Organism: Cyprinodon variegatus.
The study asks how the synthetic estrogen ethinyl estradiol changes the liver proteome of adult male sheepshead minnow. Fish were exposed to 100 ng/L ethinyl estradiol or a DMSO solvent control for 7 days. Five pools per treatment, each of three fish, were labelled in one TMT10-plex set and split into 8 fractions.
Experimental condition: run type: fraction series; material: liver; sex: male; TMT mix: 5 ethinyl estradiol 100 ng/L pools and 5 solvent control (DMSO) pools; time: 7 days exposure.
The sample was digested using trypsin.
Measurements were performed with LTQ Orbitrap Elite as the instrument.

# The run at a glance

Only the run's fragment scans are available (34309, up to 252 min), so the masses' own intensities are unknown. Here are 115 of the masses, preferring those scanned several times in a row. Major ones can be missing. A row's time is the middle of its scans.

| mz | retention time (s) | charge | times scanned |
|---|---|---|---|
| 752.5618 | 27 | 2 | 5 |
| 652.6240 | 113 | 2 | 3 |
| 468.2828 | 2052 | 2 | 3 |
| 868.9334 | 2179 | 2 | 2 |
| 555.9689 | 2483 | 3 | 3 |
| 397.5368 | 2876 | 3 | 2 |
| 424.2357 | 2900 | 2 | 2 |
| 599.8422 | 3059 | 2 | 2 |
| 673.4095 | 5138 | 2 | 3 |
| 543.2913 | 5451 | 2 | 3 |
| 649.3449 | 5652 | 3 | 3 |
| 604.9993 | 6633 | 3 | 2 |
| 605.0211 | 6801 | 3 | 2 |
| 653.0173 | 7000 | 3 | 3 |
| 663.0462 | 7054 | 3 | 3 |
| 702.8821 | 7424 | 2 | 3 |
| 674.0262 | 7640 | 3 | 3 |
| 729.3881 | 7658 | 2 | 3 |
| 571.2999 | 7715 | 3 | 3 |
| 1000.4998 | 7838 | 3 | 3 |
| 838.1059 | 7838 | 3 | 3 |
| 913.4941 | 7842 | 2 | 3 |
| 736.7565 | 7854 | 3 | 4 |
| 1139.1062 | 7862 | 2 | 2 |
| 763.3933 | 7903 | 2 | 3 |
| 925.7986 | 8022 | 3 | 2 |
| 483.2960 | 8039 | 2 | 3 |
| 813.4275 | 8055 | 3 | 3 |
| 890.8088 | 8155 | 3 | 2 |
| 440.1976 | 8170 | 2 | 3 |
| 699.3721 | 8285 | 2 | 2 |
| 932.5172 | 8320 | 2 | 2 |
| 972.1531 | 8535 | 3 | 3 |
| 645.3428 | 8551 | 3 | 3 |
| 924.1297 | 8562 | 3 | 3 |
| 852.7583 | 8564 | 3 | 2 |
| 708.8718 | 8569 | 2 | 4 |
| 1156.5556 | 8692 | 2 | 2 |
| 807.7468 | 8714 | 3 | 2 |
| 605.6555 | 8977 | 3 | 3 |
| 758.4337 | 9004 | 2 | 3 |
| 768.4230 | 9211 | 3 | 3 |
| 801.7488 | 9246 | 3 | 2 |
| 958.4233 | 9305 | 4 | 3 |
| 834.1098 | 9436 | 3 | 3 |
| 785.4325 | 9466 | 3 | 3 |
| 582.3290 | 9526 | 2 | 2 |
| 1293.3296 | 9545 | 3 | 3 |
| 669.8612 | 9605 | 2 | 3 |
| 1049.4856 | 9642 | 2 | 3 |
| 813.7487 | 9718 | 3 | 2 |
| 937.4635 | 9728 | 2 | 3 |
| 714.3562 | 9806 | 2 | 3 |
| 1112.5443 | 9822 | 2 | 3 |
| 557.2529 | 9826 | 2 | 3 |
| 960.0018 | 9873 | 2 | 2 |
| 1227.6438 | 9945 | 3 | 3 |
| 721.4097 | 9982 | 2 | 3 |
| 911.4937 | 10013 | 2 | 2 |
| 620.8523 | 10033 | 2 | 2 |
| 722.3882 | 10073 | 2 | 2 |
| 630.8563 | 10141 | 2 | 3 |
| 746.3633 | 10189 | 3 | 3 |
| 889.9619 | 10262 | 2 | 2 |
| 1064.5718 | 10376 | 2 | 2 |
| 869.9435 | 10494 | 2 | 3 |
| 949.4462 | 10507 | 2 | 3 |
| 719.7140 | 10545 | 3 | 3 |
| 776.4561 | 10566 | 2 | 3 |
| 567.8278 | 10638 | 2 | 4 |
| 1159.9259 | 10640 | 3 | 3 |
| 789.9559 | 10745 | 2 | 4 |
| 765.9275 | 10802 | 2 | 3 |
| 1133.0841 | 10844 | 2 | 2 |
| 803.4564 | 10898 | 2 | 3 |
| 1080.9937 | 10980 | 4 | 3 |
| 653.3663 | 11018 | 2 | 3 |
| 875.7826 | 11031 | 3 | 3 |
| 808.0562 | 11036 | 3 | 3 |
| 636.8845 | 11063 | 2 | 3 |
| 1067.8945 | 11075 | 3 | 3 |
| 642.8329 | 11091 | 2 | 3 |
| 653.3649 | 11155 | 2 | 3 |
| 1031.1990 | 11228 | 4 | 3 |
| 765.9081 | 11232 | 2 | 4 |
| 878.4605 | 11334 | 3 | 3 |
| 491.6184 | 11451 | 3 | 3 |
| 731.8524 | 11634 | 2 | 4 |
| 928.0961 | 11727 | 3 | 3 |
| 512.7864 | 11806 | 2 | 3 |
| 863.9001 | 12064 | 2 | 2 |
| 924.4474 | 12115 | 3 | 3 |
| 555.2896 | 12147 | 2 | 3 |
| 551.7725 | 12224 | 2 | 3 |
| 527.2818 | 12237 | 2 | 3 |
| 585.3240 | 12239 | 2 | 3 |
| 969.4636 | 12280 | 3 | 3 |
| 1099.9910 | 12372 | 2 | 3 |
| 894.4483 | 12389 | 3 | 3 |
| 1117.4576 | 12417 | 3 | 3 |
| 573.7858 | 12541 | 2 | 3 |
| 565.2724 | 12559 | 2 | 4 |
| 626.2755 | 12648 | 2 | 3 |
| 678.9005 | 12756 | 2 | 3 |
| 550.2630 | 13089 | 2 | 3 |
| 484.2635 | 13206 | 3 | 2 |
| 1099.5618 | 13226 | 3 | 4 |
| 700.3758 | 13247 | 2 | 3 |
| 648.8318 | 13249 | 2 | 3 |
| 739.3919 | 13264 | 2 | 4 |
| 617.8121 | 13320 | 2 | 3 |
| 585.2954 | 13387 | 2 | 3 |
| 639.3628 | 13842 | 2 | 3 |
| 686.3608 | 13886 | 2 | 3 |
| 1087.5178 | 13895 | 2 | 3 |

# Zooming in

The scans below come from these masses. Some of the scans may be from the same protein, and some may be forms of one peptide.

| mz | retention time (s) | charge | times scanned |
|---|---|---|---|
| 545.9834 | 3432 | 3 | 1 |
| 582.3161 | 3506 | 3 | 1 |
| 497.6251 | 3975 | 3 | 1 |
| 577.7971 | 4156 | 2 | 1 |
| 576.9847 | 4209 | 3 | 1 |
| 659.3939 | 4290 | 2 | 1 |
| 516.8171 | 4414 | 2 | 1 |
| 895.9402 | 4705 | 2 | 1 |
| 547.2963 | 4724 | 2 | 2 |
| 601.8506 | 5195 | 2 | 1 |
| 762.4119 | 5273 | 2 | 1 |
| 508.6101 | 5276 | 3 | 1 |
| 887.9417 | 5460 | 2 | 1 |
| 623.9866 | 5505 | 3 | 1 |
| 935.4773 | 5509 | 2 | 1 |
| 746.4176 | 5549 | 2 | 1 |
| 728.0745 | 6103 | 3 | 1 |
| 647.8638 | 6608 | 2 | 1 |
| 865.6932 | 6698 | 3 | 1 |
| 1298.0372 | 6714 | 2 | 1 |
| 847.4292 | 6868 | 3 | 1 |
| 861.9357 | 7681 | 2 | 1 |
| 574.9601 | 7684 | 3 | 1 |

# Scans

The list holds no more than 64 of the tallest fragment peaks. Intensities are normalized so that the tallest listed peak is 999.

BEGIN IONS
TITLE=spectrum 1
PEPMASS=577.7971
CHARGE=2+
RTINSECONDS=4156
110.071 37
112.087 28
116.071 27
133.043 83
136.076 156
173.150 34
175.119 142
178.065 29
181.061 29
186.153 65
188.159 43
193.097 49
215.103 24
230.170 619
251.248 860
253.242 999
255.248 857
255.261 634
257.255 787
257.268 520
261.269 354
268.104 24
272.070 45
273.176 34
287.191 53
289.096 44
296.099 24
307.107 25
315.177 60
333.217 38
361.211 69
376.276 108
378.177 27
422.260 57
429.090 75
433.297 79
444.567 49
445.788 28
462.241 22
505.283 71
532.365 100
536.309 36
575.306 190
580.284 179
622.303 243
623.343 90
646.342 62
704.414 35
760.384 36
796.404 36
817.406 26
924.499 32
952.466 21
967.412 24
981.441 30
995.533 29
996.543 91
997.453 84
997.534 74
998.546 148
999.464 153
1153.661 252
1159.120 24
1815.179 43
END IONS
Top candidate: (tmt)-MVDANGYR (confidence 90%)
Source protein: Alpha-aminoadipic semialdehyde synthase, mitochondrial (A0A3Q2FFP1)
Explained peaks:
m/z 230.170: intact tag
m/z 575.306: b3
m/z 580.284: y5
m/z 136.076: imm. Y
m/z 175.119: y1
m/z 361.211: b1
m/z 646.342: b4
m/z 333.217: a1
m/z 760.384: b5
m/z 112.087: imm. R-NH3
m/z 378.177: y3-NH3
m/z 817.406: b6

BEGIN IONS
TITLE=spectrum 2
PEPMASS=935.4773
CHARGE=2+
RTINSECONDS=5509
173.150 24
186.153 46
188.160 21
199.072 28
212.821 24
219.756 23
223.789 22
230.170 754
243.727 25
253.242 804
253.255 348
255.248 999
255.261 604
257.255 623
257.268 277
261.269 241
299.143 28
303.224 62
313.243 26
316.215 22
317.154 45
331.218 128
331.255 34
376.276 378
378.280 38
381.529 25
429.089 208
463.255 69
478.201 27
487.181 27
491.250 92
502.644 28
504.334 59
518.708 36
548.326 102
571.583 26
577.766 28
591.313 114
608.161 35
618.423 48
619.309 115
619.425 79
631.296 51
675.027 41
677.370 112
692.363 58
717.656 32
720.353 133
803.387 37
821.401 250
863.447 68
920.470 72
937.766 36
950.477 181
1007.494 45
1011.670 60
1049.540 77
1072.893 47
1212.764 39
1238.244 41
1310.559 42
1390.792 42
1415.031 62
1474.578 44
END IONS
Top candidate: (tmt)-TC(cam)QTTVSWEGDK(tmt) (confidence 99%)
Source protein: Cellular retinoic acid-binding protein 1 (A0A3Q2C6M3)
Explained peaks:
m/z 230.170: intact tag
m/z 376.276: y1
m/z 821.401: b5
m/z 950.477: y6
m/z 720.353: b4
m/z 331.218: b1
m/z 619.309: b3
m/z 591.313: a3
m/z 677.370: y4
m/z 548.326: y3
m/z 491.250: b2
m/z 1049.540: y7
m/z 920.470: b6
m/z 463.255: a2
m/z 863.447: y5
m/z 303.224: a1
m/z 692.363: a4
m/z 1007.494: b7
m/z 803.387: b5-H2O

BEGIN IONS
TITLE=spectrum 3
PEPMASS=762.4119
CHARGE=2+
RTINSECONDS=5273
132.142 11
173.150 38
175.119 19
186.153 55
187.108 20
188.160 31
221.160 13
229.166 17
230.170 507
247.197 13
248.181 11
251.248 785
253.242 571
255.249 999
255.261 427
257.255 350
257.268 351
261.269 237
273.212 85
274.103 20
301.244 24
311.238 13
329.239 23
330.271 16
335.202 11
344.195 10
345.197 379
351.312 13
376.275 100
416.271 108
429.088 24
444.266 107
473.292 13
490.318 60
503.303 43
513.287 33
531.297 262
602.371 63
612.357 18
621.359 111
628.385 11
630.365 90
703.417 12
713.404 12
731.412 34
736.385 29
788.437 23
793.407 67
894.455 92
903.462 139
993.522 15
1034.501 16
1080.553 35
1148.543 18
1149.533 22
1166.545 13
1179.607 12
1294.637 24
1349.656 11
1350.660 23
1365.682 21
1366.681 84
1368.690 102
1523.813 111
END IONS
Top candidate: (tmt)-DVSVTGDMNK(tmt) (confidence 99%)
Source protein: Alpha-aminoadipic semialdehyde synthase, mitochondrial (A0A3Q2FFP1)
Explained peaks:
m/z 230.170: intact tag
m/z 345.197: b1
m/z 531.297: b3
m/z 903.462: b7
m/z 621.359: y3
m/z 1523.813: precursor
m/z 416.271: a2
m/z 444.266: b2
m/z 376.275: y1
m/z 894.455: y6
m/z 630.365: b4
m/z 793.407: y5
m/z 602.371: a4
m/z 490.318: y2
m/z 503.303: a3
m/z 1080.553: y8
m/z 731.412: b5
m/z 513.287: b3-H2O
m/z 736.385: y4
m/z 788.437: b6
m/z 274.103: int(TGD)
m/z 1148.543: b9
m/z 612.357: b4-H2O
m/z 1034.501: b8
m/z 993.522: y7
m/z 473.292: y2-NH3
m/z 703.417: a5
m/z 713.404: b5-H2O

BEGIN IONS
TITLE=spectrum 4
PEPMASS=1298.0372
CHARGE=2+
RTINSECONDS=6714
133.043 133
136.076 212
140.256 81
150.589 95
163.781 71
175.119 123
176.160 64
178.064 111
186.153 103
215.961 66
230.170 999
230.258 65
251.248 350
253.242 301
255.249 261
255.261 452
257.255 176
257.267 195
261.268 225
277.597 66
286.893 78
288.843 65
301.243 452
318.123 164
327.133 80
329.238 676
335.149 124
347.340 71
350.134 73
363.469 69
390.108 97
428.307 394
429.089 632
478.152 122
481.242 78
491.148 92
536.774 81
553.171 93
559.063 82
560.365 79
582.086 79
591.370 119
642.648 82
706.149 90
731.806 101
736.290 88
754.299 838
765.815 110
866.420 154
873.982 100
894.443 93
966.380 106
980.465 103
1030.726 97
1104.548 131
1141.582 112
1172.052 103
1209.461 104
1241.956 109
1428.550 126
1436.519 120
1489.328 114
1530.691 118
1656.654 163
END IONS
Top candidate: (tmt)-VVYC(cam)DNYYYC(cam)PDGTTC(cam)C(cam)R (confidence 99%)
Source protein: Granulins-like (A0A3Q2D150)
Explained peaks:
m/z 230.170: intact tag
m/z 754.299: y6
m/z 329.238: b1
m/z 301.243: a1
m/z 428.307: b2
m/z 136.076: imm. Y
m/z 318.123: y2-NH3
m/z 866.420: b5
m/z 133.043: imm. C(cam)
m/z 335.149: y2
m/z 175.119: y1
m/z 478.152: y3-NH3
m/z 591.370: b3
m/z 966.380: y8
m/z 980.465: b6
m/z 390.108: int(C(cam)DN)
m/z 553.171: int(YC(cam)DN)
m/z 736.290: y6-H2O

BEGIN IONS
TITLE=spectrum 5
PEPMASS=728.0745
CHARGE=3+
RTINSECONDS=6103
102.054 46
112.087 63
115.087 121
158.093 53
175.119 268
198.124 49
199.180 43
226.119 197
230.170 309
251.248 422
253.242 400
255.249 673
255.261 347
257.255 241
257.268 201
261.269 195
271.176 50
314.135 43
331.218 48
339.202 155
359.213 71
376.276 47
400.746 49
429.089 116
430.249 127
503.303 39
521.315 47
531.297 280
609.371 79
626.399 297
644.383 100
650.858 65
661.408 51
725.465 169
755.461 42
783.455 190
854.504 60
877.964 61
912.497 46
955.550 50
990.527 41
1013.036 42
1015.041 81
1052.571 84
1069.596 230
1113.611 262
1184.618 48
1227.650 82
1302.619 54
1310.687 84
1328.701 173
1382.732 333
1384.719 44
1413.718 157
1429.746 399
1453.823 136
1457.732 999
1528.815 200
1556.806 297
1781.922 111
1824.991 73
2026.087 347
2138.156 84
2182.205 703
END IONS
Top candidate: (tmt)-EATIRPTDNTEVPQLIR (confidence 99%)
Source protein: Translocation protein SEC63 homolog (A0A3Q2DLG4)
Explained peaks:
m/z 1457.732: b11
m/z 2182.205: precursor
m/z 1429.746: a11
m/z 1382.732: y12
m/z 230.170: intact tag
m/z 626.399: y5
m/z 1556.806: b12
m/z 531.297: b3
m/z 175.119: y1
m/z 1113.611: b8
m/z 1069.596: y9
m/z 1528.815: a12
m/z 226.119: int(PQ)
m/z 783.455: b5-NH3
m/z 1328.701: b10
m/z 725.465: y6
m/z 339.202: int(PQL)
m/z 430.249: b2
m/z 1781.922: b14
m/z 644.383: b4
m/z 1052.571: y9-NH3
m/z 1310.687: b10-H2O
m/z 1227.650: b9
m/z 609.371: y5-NH3
m/z 359.213: b1
m/z 112.087: imm. R-NH3
m/z 854.504: y7
m/z 158.093: y1-NH3
m/z 955.550: y8
m/z 271.176: y2-NH3
m/z 400.746: b5²⁺
m/z 198.124: int(PQ-CO)
m/z 331.218: a1
m/z 1184.618: y10
m/z 102.054: imm. E
m/z 912.497: y16²⁺
m/z 314.135: int(PTD)
m/z 503.303: a3

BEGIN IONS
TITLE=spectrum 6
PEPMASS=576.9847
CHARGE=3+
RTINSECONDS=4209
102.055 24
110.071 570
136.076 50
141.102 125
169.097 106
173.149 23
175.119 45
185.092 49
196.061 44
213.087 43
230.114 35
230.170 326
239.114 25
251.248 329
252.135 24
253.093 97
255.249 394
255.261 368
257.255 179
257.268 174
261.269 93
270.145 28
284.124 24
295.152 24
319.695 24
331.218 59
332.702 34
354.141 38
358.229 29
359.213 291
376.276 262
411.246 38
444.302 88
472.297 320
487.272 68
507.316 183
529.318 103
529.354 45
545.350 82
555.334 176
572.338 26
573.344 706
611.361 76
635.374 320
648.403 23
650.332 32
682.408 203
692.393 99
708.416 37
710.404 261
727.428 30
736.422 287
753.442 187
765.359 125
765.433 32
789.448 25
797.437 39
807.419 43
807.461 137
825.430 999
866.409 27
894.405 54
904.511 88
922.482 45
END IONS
Top candidate: (tmt)-EITHDPATGAMK(tmt) (confidence 99%)
Source protein: Cellular retinoic acid-binding protein 1 (A0A3Q2C6M3)
Explained peaks:
m/z 825.430: b5
m/z 573.344: b3
m/z 110.071: imm. H
m/z 230.170: intact tag
m/z 635.374: y4
m/z 472.297: b2
m/z 359.213: b1
m/z 736.422: y5
m/z 376.276: y1
m/z 710.404: b4
m/z 682.408: a4
m/z 507.316: y2
m/z 555.334: b3-H2O
m/z 807.461: y6
m/z 141.102: int(PA-CO)
m/z 169.097: int(PA)
m/z 692.393: b4-H2O
m/z 253.093: int(HD)
m/z 444.302: a2
m/z 904.511: y7
m/z 545.350: a3
m/z 331.218: a1
m/z 185.092: int(DP-CO)
m/z 922.482: b6
m/z 213.087: int(DP)
m/z 807.419: b5-H2O
m/z 797.437: a5
m/z 354.141: int(THD)
m/z 230.114: int(ATG)
m/z 270.145: int(PAT)
m/z 789.448: y6-H2O
m/z 239.114: int(TH)
m/z 102.055: imm. E
m/z 252.135: int(PAT-H2O)
m/z 284.124: int(DPA)
Probably mixed in: (tmt)-QEYDEAGPSIVHR, 3+, precursor 577.30. Ions: y1 175.119, y3 411.246, b2 487.272, y5 611.361, b3 650.332, y6 708.416, b4 765.359, y7 765.433, b5 894.405

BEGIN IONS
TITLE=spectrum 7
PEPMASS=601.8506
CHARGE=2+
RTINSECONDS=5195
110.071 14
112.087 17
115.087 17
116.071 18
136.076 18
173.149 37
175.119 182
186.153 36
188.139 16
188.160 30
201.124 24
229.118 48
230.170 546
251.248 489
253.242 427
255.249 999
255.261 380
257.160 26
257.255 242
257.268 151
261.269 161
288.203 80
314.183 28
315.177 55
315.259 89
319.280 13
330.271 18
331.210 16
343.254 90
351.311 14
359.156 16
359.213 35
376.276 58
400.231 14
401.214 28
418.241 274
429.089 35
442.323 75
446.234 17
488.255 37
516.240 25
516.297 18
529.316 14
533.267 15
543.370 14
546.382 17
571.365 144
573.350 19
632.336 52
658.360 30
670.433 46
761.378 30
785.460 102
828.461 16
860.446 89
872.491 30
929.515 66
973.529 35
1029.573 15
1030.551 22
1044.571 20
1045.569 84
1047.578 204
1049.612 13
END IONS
Top candidate: (tmt)-IVEVDSGVR (confidence 99%)
Source protein: Lamin B2 (A0A3Q2CXX1)
Explained peaks:
m/z 230.170: intact tag
m/z 418.241: y4
m/z 175.119: y1
m/z 571.365: b3
m/z 785.460: b5
m/z 343.254: b1
m/z 860.446: y8
m/z 315.259: a1
m/z 442.323: b2
m/z 929.515: b7
m/z 632.336: y6
m/z 670.433: b4
m/z 761.378: y7
m/z 872.491: b6
m/z 314.183: y3-NH3
m/z 401.214: y4-NH3
m/z 257.160: y2-NH3
m/z 516.240: y5-NH3
m/z 112.087: imm. R-NH3
m/z 359.156: int(VDSG)
m/z 331.210: y3
m/z 533.267: y5
m/z 543.370: a3
m/z 400.231: y4-H2O

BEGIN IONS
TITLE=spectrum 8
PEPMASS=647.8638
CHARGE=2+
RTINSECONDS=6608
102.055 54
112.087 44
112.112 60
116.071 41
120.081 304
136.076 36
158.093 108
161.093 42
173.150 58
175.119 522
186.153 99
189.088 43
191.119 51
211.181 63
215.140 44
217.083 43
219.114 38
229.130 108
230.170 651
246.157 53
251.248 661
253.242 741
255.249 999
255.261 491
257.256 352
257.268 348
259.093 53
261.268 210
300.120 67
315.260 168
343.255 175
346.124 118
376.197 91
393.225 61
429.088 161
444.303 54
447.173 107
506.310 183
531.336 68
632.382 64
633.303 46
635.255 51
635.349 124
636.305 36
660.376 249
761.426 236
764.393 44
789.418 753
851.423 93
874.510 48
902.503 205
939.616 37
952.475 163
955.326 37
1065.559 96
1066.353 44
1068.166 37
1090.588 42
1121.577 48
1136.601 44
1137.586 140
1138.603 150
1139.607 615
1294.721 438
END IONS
Top candidate: (tmt)-LTSEEIFAR (confidence 99%)
Source protein: Ornithine aminotransferase (A0A3Q2EC45)
Explained peaks:
m/z 789.418: b5
m/z 230.170: intact tag
m/z 175.119: y1
m/z 1294.721: precursor
m/z 120.081: imm. F
m/z 660.376: b4
m/z 761.426: a5
m/z 902.503: b6
m/z 506.310: y4
m/z 343.255: b1
m/z 315.260: a1
m/z 952.475: y8
m/z 635.349: y5
m/z 346.124: int(SEE)
m/z 158.093: y1-NH3
m/z 229.130: y2-NH3
m/z 447.173: int(TSEE)
m/z 851.423: y7
m/z 376.197: y3-NH3
m/z 531.336: b3
m/z 632.382: a4
m/z 393.225: y3
m/z 102.055: imm. E
m/z 444.303: b2
m/z 246.157: y2
m/z 874.510: a6
m/z 764.393: y6
m/z 112.087: imm. R-NH3

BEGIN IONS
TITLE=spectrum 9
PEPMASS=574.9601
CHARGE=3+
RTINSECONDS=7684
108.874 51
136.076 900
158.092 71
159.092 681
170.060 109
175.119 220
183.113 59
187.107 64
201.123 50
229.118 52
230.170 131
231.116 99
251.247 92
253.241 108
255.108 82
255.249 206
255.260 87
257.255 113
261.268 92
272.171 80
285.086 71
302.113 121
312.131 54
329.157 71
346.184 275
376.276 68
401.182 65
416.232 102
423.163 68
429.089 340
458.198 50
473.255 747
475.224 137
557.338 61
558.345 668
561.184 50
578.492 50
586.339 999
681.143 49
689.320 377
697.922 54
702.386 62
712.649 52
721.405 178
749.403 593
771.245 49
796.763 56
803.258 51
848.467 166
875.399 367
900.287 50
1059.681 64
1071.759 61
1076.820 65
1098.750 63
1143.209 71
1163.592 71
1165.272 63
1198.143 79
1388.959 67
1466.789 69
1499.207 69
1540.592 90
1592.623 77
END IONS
Top candidate: (tmt)-GEGIYVWDVEGNR (confidence 99%)
Source protein: Ornithine aminotransferase (A0A3Q2EC45)
Explained peaks:
m/z 586.339: b4
m/z 136.076: imm. Y
m/z 473.255: b3
m/z 159.092: imm. W
m/z 558.345: a4
m/z 749.403: b5
m/z 689.320: y6
m/z 875.399: y7
m/z 346.184: y3
m/z 175.119: y1
m/z 721.405: a5
m/z 848.467: b6
m/z 475.224: y4
m/z 230.170: intact tag
m/z 302.113: int(WD)
m/z 416.232: b2
m/z 329.157: y3-NH3
m/z 158.092: y1-NH3
m/z 401.182: int(VWD)
m/z 229.118: int(VE)
m/z 458.198: y4-NH3
m/z 201.123: int(VE-CO)

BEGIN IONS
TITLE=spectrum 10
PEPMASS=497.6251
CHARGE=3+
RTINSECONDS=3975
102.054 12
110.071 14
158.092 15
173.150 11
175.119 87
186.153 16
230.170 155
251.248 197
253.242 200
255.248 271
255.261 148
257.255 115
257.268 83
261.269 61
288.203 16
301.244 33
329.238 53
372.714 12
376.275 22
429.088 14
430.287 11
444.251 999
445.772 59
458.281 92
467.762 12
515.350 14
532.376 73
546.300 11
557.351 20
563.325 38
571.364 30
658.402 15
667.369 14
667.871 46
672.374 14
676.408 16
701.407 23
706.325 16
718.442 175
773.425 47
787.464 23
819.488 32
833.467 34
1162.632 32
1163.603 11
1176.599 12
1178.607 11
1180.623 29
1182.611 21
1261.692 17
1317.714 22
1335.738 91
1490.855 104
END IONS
Top candidate: (tmt)-VLDDTAK(tmt)DR (confidence 85%)
Source protein: Lamin B2 (A0A3Q2CXX1)
Explained peaks:
m/z 718.442: y4
m/z 230.170: intact tag
m/z 1490.855: precursor
m/z 175.119: y1
m/z 329.238: b1
m/z 773.425: b5
m/z 301.244: a1
m/z 1162.632: y8
m/z 819.488: y5
m/z 557.351: b3
m/z 158.092: y1-NH3
m/z 672.374: b4
m/z 467.762: y6²⁺

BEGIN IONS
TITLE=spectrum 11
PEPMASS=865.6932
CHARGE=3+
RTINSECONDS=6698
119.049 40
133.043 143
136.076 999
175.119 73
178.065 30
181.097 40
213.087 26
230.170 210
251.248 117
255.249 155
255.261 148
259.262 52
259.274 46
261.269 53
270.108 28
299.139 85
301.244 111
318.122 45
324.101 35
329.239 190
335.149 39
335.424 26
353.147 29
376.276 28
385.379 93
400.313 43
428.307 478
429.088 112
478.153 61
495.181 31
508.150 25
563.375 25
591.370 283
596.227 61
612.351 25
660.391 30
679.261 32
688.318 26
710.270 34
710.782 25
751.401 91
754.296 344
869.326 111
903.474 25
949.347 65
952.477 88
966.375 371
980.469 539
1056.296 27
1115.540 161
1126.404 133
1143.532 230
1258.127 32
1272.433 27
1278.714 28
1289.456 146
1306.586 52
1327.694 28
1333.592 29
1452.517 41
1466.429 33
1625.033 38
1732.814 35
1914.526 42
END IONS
Same neutral mass as scan 4, at another charge and at about the same time. The peaks in common include that scan's b1, b2, b3, b6, y1, y2, y6 and y8.
Top candidate: (tmt)-VVYC(cam)DNYYYC(cam)PDGTTC(cam)C(cam)R (confidence 99%)
Source protein: Granulins-like (A0A3Q2D150)
Explained peaks:
m/z 136.076: imm. Y
m/z 980.469: b6
m/z 428.307: b2
m/z 966.375: y8
m/z 754.296: y6
m/z 591.370: b3
m/z 1143.532: b7
m/z 230.170: intact tag
m/z 329.239: b1
m/z 1115.540: a7
m/z 133.043: imm. C(cam)
m/z 1126.404: y9
m/z 869.326: y7
m/z 301.244: a1
m/z 751.401: b4
m/z 952.477: a6
m/z 175.119: y1
m/z 949.347: y8-NH3
m/z 478.153: y3-NH3
m/z 596.227: y4
m/z 1306.586: b8
m/z 318.122: y2-NH3
m/z 400.313: a2
m/z 335.149: y2
m/z 324.101: int(YC(cam))
m/z 679.261: y5-H2O
m/z 495.181: y3
m/z 270.108: int(PDG)
m/z 1272.433: y10-NH3
m/z 213.087: int(PD)
m/z 563.375: a3

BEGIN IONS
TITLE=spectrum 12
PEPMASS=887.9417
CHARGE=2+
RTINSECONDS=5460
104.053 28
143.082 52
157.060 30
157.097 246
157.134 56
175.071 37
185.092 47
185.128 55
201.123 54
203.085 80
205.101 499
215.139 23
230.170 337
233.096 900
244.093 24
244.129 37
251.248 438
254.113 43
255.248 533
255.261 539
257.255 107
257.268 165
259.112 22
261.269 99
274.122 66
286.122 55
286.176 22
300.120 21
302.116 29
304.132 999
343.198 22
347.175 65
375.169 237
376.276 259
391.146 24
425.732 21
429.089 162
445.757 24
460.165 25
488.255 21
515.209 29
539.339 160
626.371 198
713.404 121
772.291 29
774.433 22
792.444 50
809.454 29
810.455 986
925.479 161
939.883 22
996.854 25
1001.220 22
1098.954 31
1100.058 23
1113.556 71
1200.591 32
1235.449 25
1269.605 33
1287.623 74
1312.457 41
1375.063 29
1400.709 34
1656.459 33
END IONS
Top candidate: TMAAISSSTDPSSYK(tmt) (confidence 99%)
Source protein: Ornithine aminotransferase (A0A3Q2EC45)
Explained peaks:
m/z 304.132: b3
m/z 810.455: y5
m/z 233.096: b2
m/z 205.101: a2
m/z 230.170: intact tag
m/z 376.276: y1
m/z 157.097: int(PS-CO)
m/z 375.169: b4
m/z 626.371: y3
m/z 925.479: y6
m/z 539.339: y2
m/z 713.404: y4
m/z 203.085: int(MA)
m/z 1287.623: y10
m/z 1113.556: y8
m/z 274.122: int(MAA)
m/z 347.175: a4
m/z 157.134: int(AI-CO)
m/z 185.128: int(AI)
m/z 286.122: b3-H2O
m/z 201.123: int(IS)
m/z 143.082: int(AA)
m/z 792.444: y5-H2O
m/z 185.092: int(PS)
m/z 175.071: int(SS)
m/z 1400.709: y11
m/z 1269.605: y10-H2O
m/z 1200.591: y9
m/z 157.060: int(SS-H2O)
m/z 104.053: imm. M
m/z 391.146: int(SSTD)
m/z 343.198: int(AAIS)
m/z 488.255: b5
m/z 300.120: int(DPS)

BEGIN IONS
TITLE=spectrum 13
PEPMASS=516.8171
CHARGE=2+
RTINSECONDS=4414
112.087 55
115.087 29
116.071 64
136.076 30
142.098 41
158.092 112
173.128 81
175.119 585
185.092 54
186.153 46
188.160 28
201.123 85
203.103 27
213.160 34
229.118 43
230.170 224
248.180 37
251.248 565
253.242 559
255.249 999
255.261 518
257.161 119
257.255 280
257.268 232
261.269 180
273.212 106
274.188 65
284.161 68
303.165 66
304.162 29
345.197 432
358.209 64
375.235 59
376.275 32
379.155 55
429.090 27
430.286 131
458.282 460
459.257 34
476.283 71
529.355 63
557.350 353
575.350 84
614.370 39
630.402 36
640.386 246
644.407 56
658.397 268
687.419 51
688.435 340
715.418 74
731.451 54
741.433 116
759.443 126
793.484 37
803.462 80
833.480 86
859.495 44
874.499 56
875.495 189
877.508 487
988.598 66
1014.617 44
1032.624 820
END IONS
Top candidate: (tmt)-DIVTTVR (confidence 95%)
Source protein: Ornithine aminotransferase (A0A3Q2EC45)
Explained peaks:
m/z 1032.624: precursor
m/z 175.119: y1
m/z 458.282: b2
m/z 345.197: b1
m/z 557.350: b3
m/z 688.435: y6
m/z 658.397: b4
m/z 640.386: b4-H2O
m/z 230.170: intact tag
m/z 430.286: a2
m/z 759.443: b5
m/z 257.161: y2-NH3
m/z 741.433: b5-H2O
m/z 158.092: y1-NH3
m/z 575.350: y5
m/z 476.283: y4
m/z 274.188: y2
m/z 358.209: y3-NH3
m/z 529.355: a3
m/z 375.235: y3
m/z 112.087: imm. R-NH3
m/z 731.451: a5
m/z 630.402: a4
m/z 459.257: y4-NH3

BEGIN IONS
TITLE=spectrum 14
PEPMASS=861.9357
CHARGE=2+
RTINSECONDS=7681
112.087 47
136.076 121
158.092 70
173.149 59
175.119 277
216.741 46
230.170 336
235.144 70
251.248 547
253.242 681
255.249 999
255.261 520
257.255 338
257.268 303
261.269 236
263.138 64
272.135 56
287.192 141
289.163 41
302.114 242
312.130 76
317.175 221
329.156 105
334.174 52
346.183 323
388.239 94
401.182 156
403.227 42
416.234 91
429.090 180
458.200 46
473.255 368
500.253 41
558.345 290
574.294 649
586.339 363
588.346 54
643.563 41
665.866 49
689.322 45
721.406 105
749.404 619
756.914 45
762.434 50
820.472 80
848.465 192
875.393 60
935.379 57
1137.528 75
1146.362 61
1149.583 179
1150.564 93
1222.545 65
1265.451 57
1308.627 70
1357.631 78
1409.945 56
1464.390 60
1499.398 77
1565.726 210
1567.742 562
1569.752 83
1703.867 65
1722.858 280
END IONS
The same neutral mass as scan 9, at another charge and at about the same time. Shared peaks include that scan's b3, b4, b5, b6, y1, y3, y6 and y7.
Top candidate: (tmt)-GEGIYVWDVEGNR (confidence 99%)
Source protein: Ornithine aminotransferase (A0A3Q2EC45)
Explained peaks:
m/z 574.294: y5
m/z 749.404: b5
m/z 473.255: b3
m/z 586.339: b4
m/z 230.170: intact tag
m/z 346.183: y3
m/z 558.345: a4
m/z 1722.858: precursor
m/z 175.119: y1
m/z 848.465: b6
m/z 1149.583: b8
m/z 401.182: int(VWD)
m/z 287.192: b1
m/z 136.076: imm. Y
m/z 329.156: y3-NH3
m/z 721.406: a5
m/z 388.239: a2
m/z 416.234: b2
m/z 820.472: a6
m/z 1137.528: y9
m/z 158.092: y1-NH3
m/z 875.393: y7
m/z 272.135: y2-NH3
m/z 334.174: int(GIY)
m/z 112.087: imm. R-NH3
m/z 458.200: y4-NH3
m/z 689.322: y6
m/z 289.163: y2
m/z 500.253: int(VWDV)

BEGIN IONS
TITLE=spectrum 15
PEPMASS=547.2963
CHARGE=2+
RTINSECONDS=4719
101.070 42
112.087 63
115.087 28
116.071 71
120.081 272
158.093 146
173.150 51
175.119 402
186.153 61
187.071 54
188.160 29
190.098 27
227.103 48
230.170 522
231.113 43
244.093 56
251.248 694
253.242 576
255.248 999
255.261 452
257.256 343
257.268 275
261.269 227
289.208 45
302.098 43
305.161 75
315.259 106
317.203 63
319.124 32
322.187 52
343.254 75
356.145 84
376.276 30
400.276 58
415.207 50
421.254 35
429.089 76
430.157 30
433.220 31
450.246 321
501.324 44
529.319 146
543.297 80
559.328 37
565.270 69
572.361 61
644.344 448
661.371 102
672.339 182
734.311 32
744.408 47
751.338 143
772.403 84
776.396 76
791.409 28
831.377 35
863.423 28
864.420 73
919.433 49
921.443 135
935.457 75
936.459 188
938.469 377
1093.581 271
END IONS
Top candidate: (tmt)-IGEDQFR (confidence 99%)
Source protein: Alpha-aminoadipic semialdehyde synthase, mitochondrial (A0A3Q2FFP1)
Explained peaks:
m/z 230.170: intact tag
m/z 644.344: b4
m/z 175.119: y1
m/z 450.246: y3
m/z 120.081: imm. F
m/z 1093.581: precursor
m/z 529.319: b3
m/z 158.093: y1-NH3
m/z 751.338: y6
m/z 315.259: a1
m/z 772.403: b5
m/z 305.161: y2-NH3
m/z 343.254: b1
m/z 565.270: y4
m/z 112.087: imm. R-NH3
m/z 400.276: b2
m/z 322.187: y2
m/z 744.408: a5
m/z 501.324: a3
m/z 302.098: int(GED)
m/z 101.070: imm. Q
m/z 734.311: y6-NH3
m/z 433.220: y3-NH3
m/z 430.157: int(GEDQ)

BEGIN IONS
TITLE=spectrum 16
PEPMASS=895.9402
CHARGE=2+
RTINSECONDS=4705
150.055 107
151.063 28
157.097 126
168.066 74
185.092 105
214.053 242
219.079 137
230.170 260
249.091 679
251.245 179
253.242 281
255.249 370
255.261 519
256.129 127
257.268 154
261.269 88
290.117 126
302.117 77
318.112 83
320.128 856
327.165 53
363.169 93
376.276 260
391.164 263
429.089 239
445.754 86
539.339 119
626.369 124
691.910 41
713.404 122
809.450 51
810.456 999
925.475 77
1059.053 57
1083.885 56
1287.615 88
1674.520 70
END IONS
Compared with scan 12, the neutral mass is about 16.00 Da heavier. The peaks in common include that scan's y1, y2, y3, y4, y5, y6 and y10. Moved by the same mass: that scan's b2 to 249.091, b3 to 320.128, b4 to 391.164.
Top candidate: TM(ox)AAISSSTDPSSYK(tmt) (confidence 99%)
Source protein: Ornithine aminotransferase (A0A3Q2EC45)
Explained peaks:
m/z 810.456: y5
m/z 320.128: b3
m/z 249.091: b2
m/z 391.164: b4
m/z 230.170: intact tag
m/z 376.276: y1
m/z 219.079: int(M(ox)A)
m/z 256.129: b3-CH4SO
m/z 290.117: int(M(ox)AA)
m/z 626.369: y3
m/z 713.404: y4
m/z 539.339: y2
m/z 185.092: b2-CH4SO
m/z 363.169: a4
m/z 1287.615: y10
m/z 925.475: y6
m/z 302.117: b3-H2O
m/z 327.165: b4-CH4SO

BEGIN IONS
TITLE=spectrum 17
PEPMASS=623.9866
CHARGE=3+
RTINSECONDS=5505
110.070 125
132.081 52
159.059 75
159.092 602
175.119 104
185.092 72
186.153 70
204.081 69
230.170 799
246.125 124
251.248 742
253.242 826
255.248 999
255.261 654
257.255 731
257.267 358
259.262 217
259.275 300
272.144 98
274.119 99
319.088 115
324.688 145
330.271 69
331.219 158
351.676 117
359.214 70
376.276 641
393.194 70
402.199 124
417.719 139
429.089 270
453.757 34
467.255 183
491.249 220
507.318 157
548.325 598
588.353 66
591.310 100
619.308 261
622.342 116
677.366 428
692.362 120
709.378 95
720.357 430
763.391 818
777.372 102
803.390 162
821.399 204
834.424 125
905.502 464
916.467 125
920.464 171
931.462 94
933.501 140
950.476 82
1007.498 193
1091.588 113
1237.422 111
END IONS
Same neutral mass as scan 2, at another charge and at about the same time. Shared peaks include that scan's b4, b5, b6, b7, y1, y3, y4 and y6.
Top candidate: (tmt)-TC(cam)QTTVSWEGDK(tmt) (confidence 99%)
Source protein: Cellular retinoic acid-binding protein 1 (A0A3Q2C6M3)
Explained peaks:
m/z 230.170: intact tag
m/z 376.276: y1
m/z 159.092: imm. W
m/z 548.325: y3
m/z 720.357: b4
m/z 677.366: y4
m/z 619.308: b3
m/z 491.249: b2
m/z 821.399: b5
m/z 1007.498: b7
m/z 920.464: b6
m/z 803.390: b5-H2O
m/z 331.219: b1
m/z 692.362: a4
m/z 591.310: a3
m/z 950.476: y6

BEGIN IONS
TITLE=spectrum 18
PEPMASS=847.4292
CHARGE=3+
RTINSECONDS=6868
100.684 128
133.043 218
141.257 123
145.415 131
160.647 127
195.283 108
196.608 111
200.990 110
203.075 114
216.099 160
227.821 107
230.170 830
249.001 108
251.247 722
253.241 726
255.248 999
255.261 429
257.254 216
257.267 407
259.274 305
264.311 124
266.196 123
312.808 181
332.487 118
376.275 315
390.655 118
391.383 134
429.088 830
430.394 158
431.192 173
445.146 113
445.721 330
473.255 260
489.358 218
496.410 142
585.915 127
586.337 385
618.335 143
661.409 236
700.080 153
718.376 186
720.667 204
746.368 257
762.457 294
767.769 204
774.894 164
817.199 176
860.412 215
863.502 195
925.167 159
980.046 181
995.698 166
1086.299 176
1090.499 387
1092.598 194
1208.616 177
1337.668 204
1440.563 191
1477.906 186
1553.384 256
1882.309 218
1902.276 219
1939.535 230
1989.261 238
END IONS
Top candidate: (tmt)-NELC(cam)NTEISQC(cam)VTTGDIK(tmt) (confidence 99%)
Source protein: Histamine N-methyltransferase (A0A3Q2DD94)
Explained peaks:
m/z 230.170: intact tag
m/z 1090.499: b7
m/z 586.337: b3
m/z 376.275: y1
m/z 762.457: y5
m/z 473.255: b2
m/z 746.368: b4
m/z 661.409: y4
m/z 133.043: imm. C(cam)
m/z 489.358: y2
m/z 860.412: b5
m/z 863.502: y6
m/z 718.376: a4

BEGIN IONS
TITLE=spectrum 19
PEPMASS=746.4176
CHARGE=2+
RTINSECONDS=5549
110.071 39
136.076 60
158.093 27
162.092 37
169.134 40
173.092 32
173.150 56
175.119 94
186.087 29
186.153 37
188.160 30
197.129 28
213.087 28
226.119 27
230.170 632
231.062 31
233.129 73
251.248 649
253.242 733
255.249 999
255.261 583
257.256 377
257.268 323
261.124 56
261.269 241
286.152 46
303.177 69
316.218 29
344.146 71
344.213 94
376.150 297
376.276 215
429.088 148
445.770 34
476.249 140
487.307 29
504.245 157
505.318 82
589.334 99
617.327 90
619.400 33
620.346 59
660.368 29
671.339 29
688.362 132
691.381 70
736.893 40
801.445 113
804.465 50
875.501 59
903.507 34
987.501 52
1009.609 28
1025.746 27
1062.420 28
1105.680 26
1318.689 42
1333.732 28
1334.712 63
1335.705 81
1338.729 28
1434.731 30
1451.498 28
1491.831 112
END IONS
Top candidate: (tmt)-NC(cam)LALADEK(tmt) (confidence 99%)
Source protein: MacroH2A.1 histone (A0A3Q2GRJ7)
Explained peaks:
m/z 230.170: intact tag
m/z 376.276: y1
m/z 504.245: b2
m/z 476.249: a2
m/z 688.362: b4
m/z 801.445: b5
m/z 1491.831: precursor
m/z 589.334: a3
m/z 344.213: b1
m/z 617.327: b3
m/z 505.318: y2
m/z 691.381: y4
m/z 875.501: y6
m/z 620.346: y3
m/z 987.501: b7
m/z 804.465: y5
m/z 671.339: b4-NH3
m/z 487.307: y2-H2O
m/z 660.368: a4
m/z 316.218: a1

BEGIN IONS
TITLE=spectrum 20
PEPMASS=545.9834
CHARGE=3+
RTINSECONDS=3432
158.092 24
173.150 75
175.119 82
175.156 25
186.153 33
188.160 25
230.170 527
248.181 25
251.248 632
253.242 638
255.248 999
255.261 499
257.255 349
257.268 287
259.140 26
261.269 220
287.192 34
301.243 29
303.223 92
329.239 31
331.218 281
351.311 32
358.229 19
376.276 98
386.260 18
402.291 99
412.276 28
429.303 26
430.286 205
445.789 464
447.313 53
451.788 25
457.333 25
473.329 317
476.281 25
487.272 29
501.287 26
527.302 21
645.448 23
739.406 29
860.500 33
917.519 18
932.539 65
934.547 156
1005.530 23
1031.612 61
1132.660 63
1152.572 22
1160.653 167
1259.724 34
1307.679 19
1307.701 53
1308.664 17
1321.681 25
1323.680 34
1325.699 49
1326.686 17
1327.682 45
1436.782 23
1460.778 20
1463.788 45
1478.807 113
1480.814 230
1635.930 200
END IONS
Top candidate: (tmt)-VSEK(tmt)EEVTTR (confidence 90%)
Source protein: Lamin B2 (A0A3Q2CXX1)
Explained peaks:
m/z 230.170: intact tag
m/z 1635.930: precursor
m/z 1160.653: b6
m/z 175.119: y1
m/z 1132.660: a6
m/z 1031.612: b5
m/z 1307.701: y9
m/z 1259.724: b7
m/z 329.239: b1
m/z 301.243: a1
m/z 259.140: y2-NH3
m/z 476.281: y4
m/z 451.788: b4²⁺
m/z 158.092: y1-NH3
m/z 527.302: b3-H2O

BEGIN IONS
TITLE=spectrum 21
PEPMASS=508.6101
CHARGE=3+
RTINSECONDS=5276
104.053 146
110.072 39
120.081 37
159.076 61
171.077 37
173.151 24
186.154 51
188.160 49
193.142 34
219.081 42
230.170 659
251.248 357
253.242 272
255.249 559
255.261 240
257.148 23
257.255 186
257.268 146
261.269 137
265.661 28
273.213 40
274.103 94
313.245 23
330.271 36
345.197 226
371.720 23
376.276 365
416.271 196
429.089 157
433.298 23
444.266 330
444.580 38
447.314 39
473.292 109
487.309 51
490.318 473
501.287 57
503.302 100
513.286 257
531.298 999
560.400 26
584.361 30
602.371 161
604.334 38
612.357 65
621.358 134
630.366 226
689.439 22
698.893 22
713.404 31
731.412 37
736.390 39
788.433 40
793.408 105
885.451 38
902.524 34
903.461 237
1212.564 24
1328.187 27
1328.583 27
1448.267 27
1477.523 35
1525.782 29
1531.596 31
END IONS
The same neutral mass as scan 3, at another charge and at about the same time. The peaks in common include that scan's b5, b6, b7, y1, y2, y3, y4 and y5.
Top candidate: (tmt)-DVSVTGDMNK(tmt) (confidence 99%)
Source protein: Alpha-aminoadipic semialdehyde synthase, mitochondrial (A0A3Q2FFP1)
Explained peaks:
m/z 531.298: b3
m/z 230.170: intact tag
m/z 490.318: y2
m/z 376.276: y1
m/z 444.266: b2
m/z 513.286: b3-H2O
m/z 903.461: b7
m/z 630.366: b4
m/z 345.197: b1
m/z 416.271: a2
m/z 602.371: a4
m/z 104.053: imm. M
m/z 621.358: y3
m/z 473.292: y2-NH3
m/z 793.408: y5
m/z 503.302: a3
m/z 274.103: int(TGD)
m/z 612.357: b4-H2O
m/z 159.076: int(TG)
m/z 788.433: b6
m/z 736.390: y4
m/z 604.334: y3-NH3
m/z 885.451: b7-H2O
m/z 731.412: b5
m/z 713.404: b5-H2O

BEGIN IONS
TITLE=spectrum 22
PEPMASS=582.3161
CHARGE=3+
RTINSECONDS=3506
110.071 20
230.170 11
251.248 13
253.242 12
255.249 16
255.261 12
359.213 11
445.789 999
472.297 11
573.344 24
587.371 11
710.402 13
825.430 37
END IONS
Relative to scan 6, this peptide measures about 15.99 Da heavier. Shared peaks include scan 6's b1, b2, b3, b4 and b5.
Top candidate: (tmt)-EITHDPATGAM(ox)K(tmt) (confidence 90%)
Source protein: Cellular retinoic acid-binding protein 1 (A0A3Q2C6M3)
Explained peaks:
m/z 825.430: b5
m/z 573.344: b3
m/z 110.071: imm. H
m/z 710.402: b4
m/z 230.170: intact tag
m/z 359.213: b1
m/z 472.297: b2
m/z 587.371: y4-CH4SO

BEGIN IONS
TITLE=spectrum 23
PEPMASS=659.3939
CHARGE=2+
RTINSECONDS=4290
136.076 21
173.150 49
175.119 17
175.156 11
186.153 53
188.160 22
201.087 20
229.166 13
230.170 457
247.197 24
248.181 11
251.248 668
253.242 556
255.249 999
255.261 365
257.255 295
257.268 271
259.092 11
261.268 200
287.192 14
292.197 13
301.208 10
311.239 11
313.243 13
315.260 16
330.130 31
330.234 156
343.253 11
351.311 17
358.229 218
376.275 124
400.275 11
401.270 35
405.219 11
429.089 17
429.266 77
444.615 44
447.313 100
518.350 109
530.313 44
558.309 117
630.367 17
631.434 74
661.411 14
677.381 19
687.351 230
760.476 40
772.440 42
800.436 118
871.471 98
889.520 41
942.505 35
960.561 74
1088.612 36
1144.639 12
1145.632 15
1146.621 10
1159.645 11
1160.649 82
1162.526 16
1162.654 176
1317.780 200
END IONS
Top candidate: (tmt)-QAEELAAK(tmt) (confidence 99%)
Source protein: Alpha-aminoadipic semialdehyde synthase, mitochondrial (A0A3Q2FFP1)
Explained peaks:
m/z 230.170: intact tag
m/z 687.351: b4
m/z 358.229: b1
m/z 1317.780: precursor
m/z 330.234: a1
m/z 376.275: y1
m/z 800.436: b5
m/z 558.309: b3
m/z 518.350: y3
m/z 447.313: y2
m/z 871.471: b6
m/z 429.266: b2
m/z 631.434: y4
m/z 960.561: y7
m/z 530.313: a3
m/z 772.440: a5
m/z 889.520: y6
m/z 760.476: y5
m/z 942.505: b7
m/z 401.270: a2
m/z 330.130: int(AEE)

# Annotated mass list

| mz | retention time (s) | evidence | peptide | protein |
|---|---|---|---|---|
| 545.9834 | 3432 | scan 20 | (tmt)-VSEK(tmt)EEVTTR | Lamin B2 (A0A3Q2CXX1) |
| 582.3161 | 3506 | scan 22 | (tmt)-EITHDPATGAM(ox)K(tmt) | Cellular retinoic acid-binding protein 1 (A0A3Q2C6M3) |
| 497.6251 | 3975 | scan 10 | (tmt)-VLDDTAK(tmt)DR | Lamin B2 (A0A3Q2CXX1) |
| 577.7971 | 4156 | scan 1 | (tmt)-MVDANGYR | Alpha-aminoadipic semialdehyde synthase, mitochondrial (A0A3Q2FFP1) |
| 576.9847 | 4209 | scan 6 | (tmt)-EITHDPATGAMK(tmt) | Cellular retinoic acid-binding protein 1 (A0A3Q2C6M3) |
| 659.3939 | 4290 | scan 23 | (tmt)-QAEELAAK(tmt) | Alpha-aminoadipic semialdehyde synthase, mitochondrial (A0A3Q2FFP1) |
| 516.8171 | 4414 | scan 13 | (tmt)-DIVTTVR | Ornithine aminotransferase (A0A3Q2EC45) |
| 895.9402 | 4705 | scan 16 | TM(ox)AAISSSTDPSSYK(tmt) | Ornithine aminotransferase (A0A3Q2EC45) |
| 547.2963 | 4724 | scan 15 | (tmt)-IGEDQFR | Alpha-aminoadipic semialdehyde synthase, mitochondrial (A0A3Q2FFP1) |
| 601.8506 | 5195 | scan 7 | (tmt)-IVEVDSGVR | Lamin B2 (A0A3Q2CXX1) |
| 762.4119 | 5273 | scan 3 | (tmt)-DVSVTGDMNK(tmt) | Alpha-aminoadipic semialdehyde synthase, mitochondrial (A0A3Q2FFP1) |
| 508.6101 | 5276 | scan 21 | (tmt)-DVSVTGDMNK(tmt) | Alpha-aminoadipic semialdehyde synthase, mitochondrial (A0A3Q2FFP1) |
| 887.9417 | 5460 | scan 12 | TMAAISSSTDPSSYK(tmt) | Ornithine aminotransferase (A0A3Q2EC45) |
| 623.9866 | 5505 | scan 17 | (tmt)-TC(cam)QTTVSWEGDK(tmt) | Cellular retinoic acid-binding protein 1 (A0A3Q2C6M3) |
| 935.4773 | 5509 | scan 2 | (tmt)-TC(cam)QTTVSWEGDK(tmt) | Cellular retinoic acid-binding protein 1 (A0A3Q2C6M3) |
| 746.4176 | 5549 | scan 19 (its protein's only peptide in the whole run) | (tmt)-NC(cam)LALADEK(tmt) | MacroH2A.1 histone (A0A3Q2GRJ7) (rests on one peptide) |
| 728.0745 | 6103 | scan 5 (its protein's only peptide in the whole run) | (tmt)-EATIRPTDNTEVPQLIR | Translocation protein SEC63 homolog (A0A3Q2DLG4) (rests on one peptide) |
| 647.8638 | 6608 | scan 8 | (tmt)-LTSEEIFAR | Ornithine aminotransferase (A0A3Q2EC45) |
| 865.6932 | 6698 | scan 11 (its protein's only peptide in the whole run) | (tmt)-VVYC(cam)DNYYYC(cam)PDGTTC(cam)C(cam)R | Granulins-like (A0A3Q2D150) (rests on one peptide) |
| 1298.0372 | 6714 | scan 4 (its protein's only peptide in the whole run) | (tmt)-VVYC(cam)DNYYYC(cam)PDGTTC(cam)C(cam)R | Granulins-like (A0A3Q2D150) (rests on one peptide) |
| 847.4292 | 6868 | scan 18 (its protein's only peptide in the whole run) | (tmt)-NELC(cam)NTEISQC(cam)VTTGDIK(tmt) | Histamine N-methyltransferase (A0A3Q2DD94) (rests on one peptide) |
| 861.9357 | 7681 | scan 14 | (tmt)-GEGIYVWDVEGNR | Ornithine aminotransferase (A0A3Q2EC45) |
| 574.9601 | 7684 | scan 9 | (tmt)-GEGIYVWDVEGNR | Ornithine aminotransferase (A0A3Q2EC45) |

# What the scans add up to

- Scans 1, 3, 15, 21 and 23: 4 peptides of Alpha-aminoadipic semialdehyde synthase, mitochondrial (A0A3Q2FFP1). These scans cover residues 89-96, 200-209, 466-473 and 738-744 of its 877 residues.
- Scans 2, 6, 17 and 22: 2 peptides of Cellular retinoic acid-binding protein 1 (A0A3Q2C6M3). These scans cover residues 43-54 and 85-96 of its 138 residues.
- Scans 7, 10 and 20: 3 peptides of Lamin B2 (A0A3Q2CXX1). These scans cover residues 63-72, 91-99 and 226-234 of its 577 residues.
- Scans 8, 9, 12, 13, 14 and 16: 4 peptides of Ornithine aminotransferase (A0A3Q2EC45). These scans cover residues 35-43, 62-74, 178-192 and 363-369 of its 436 residues.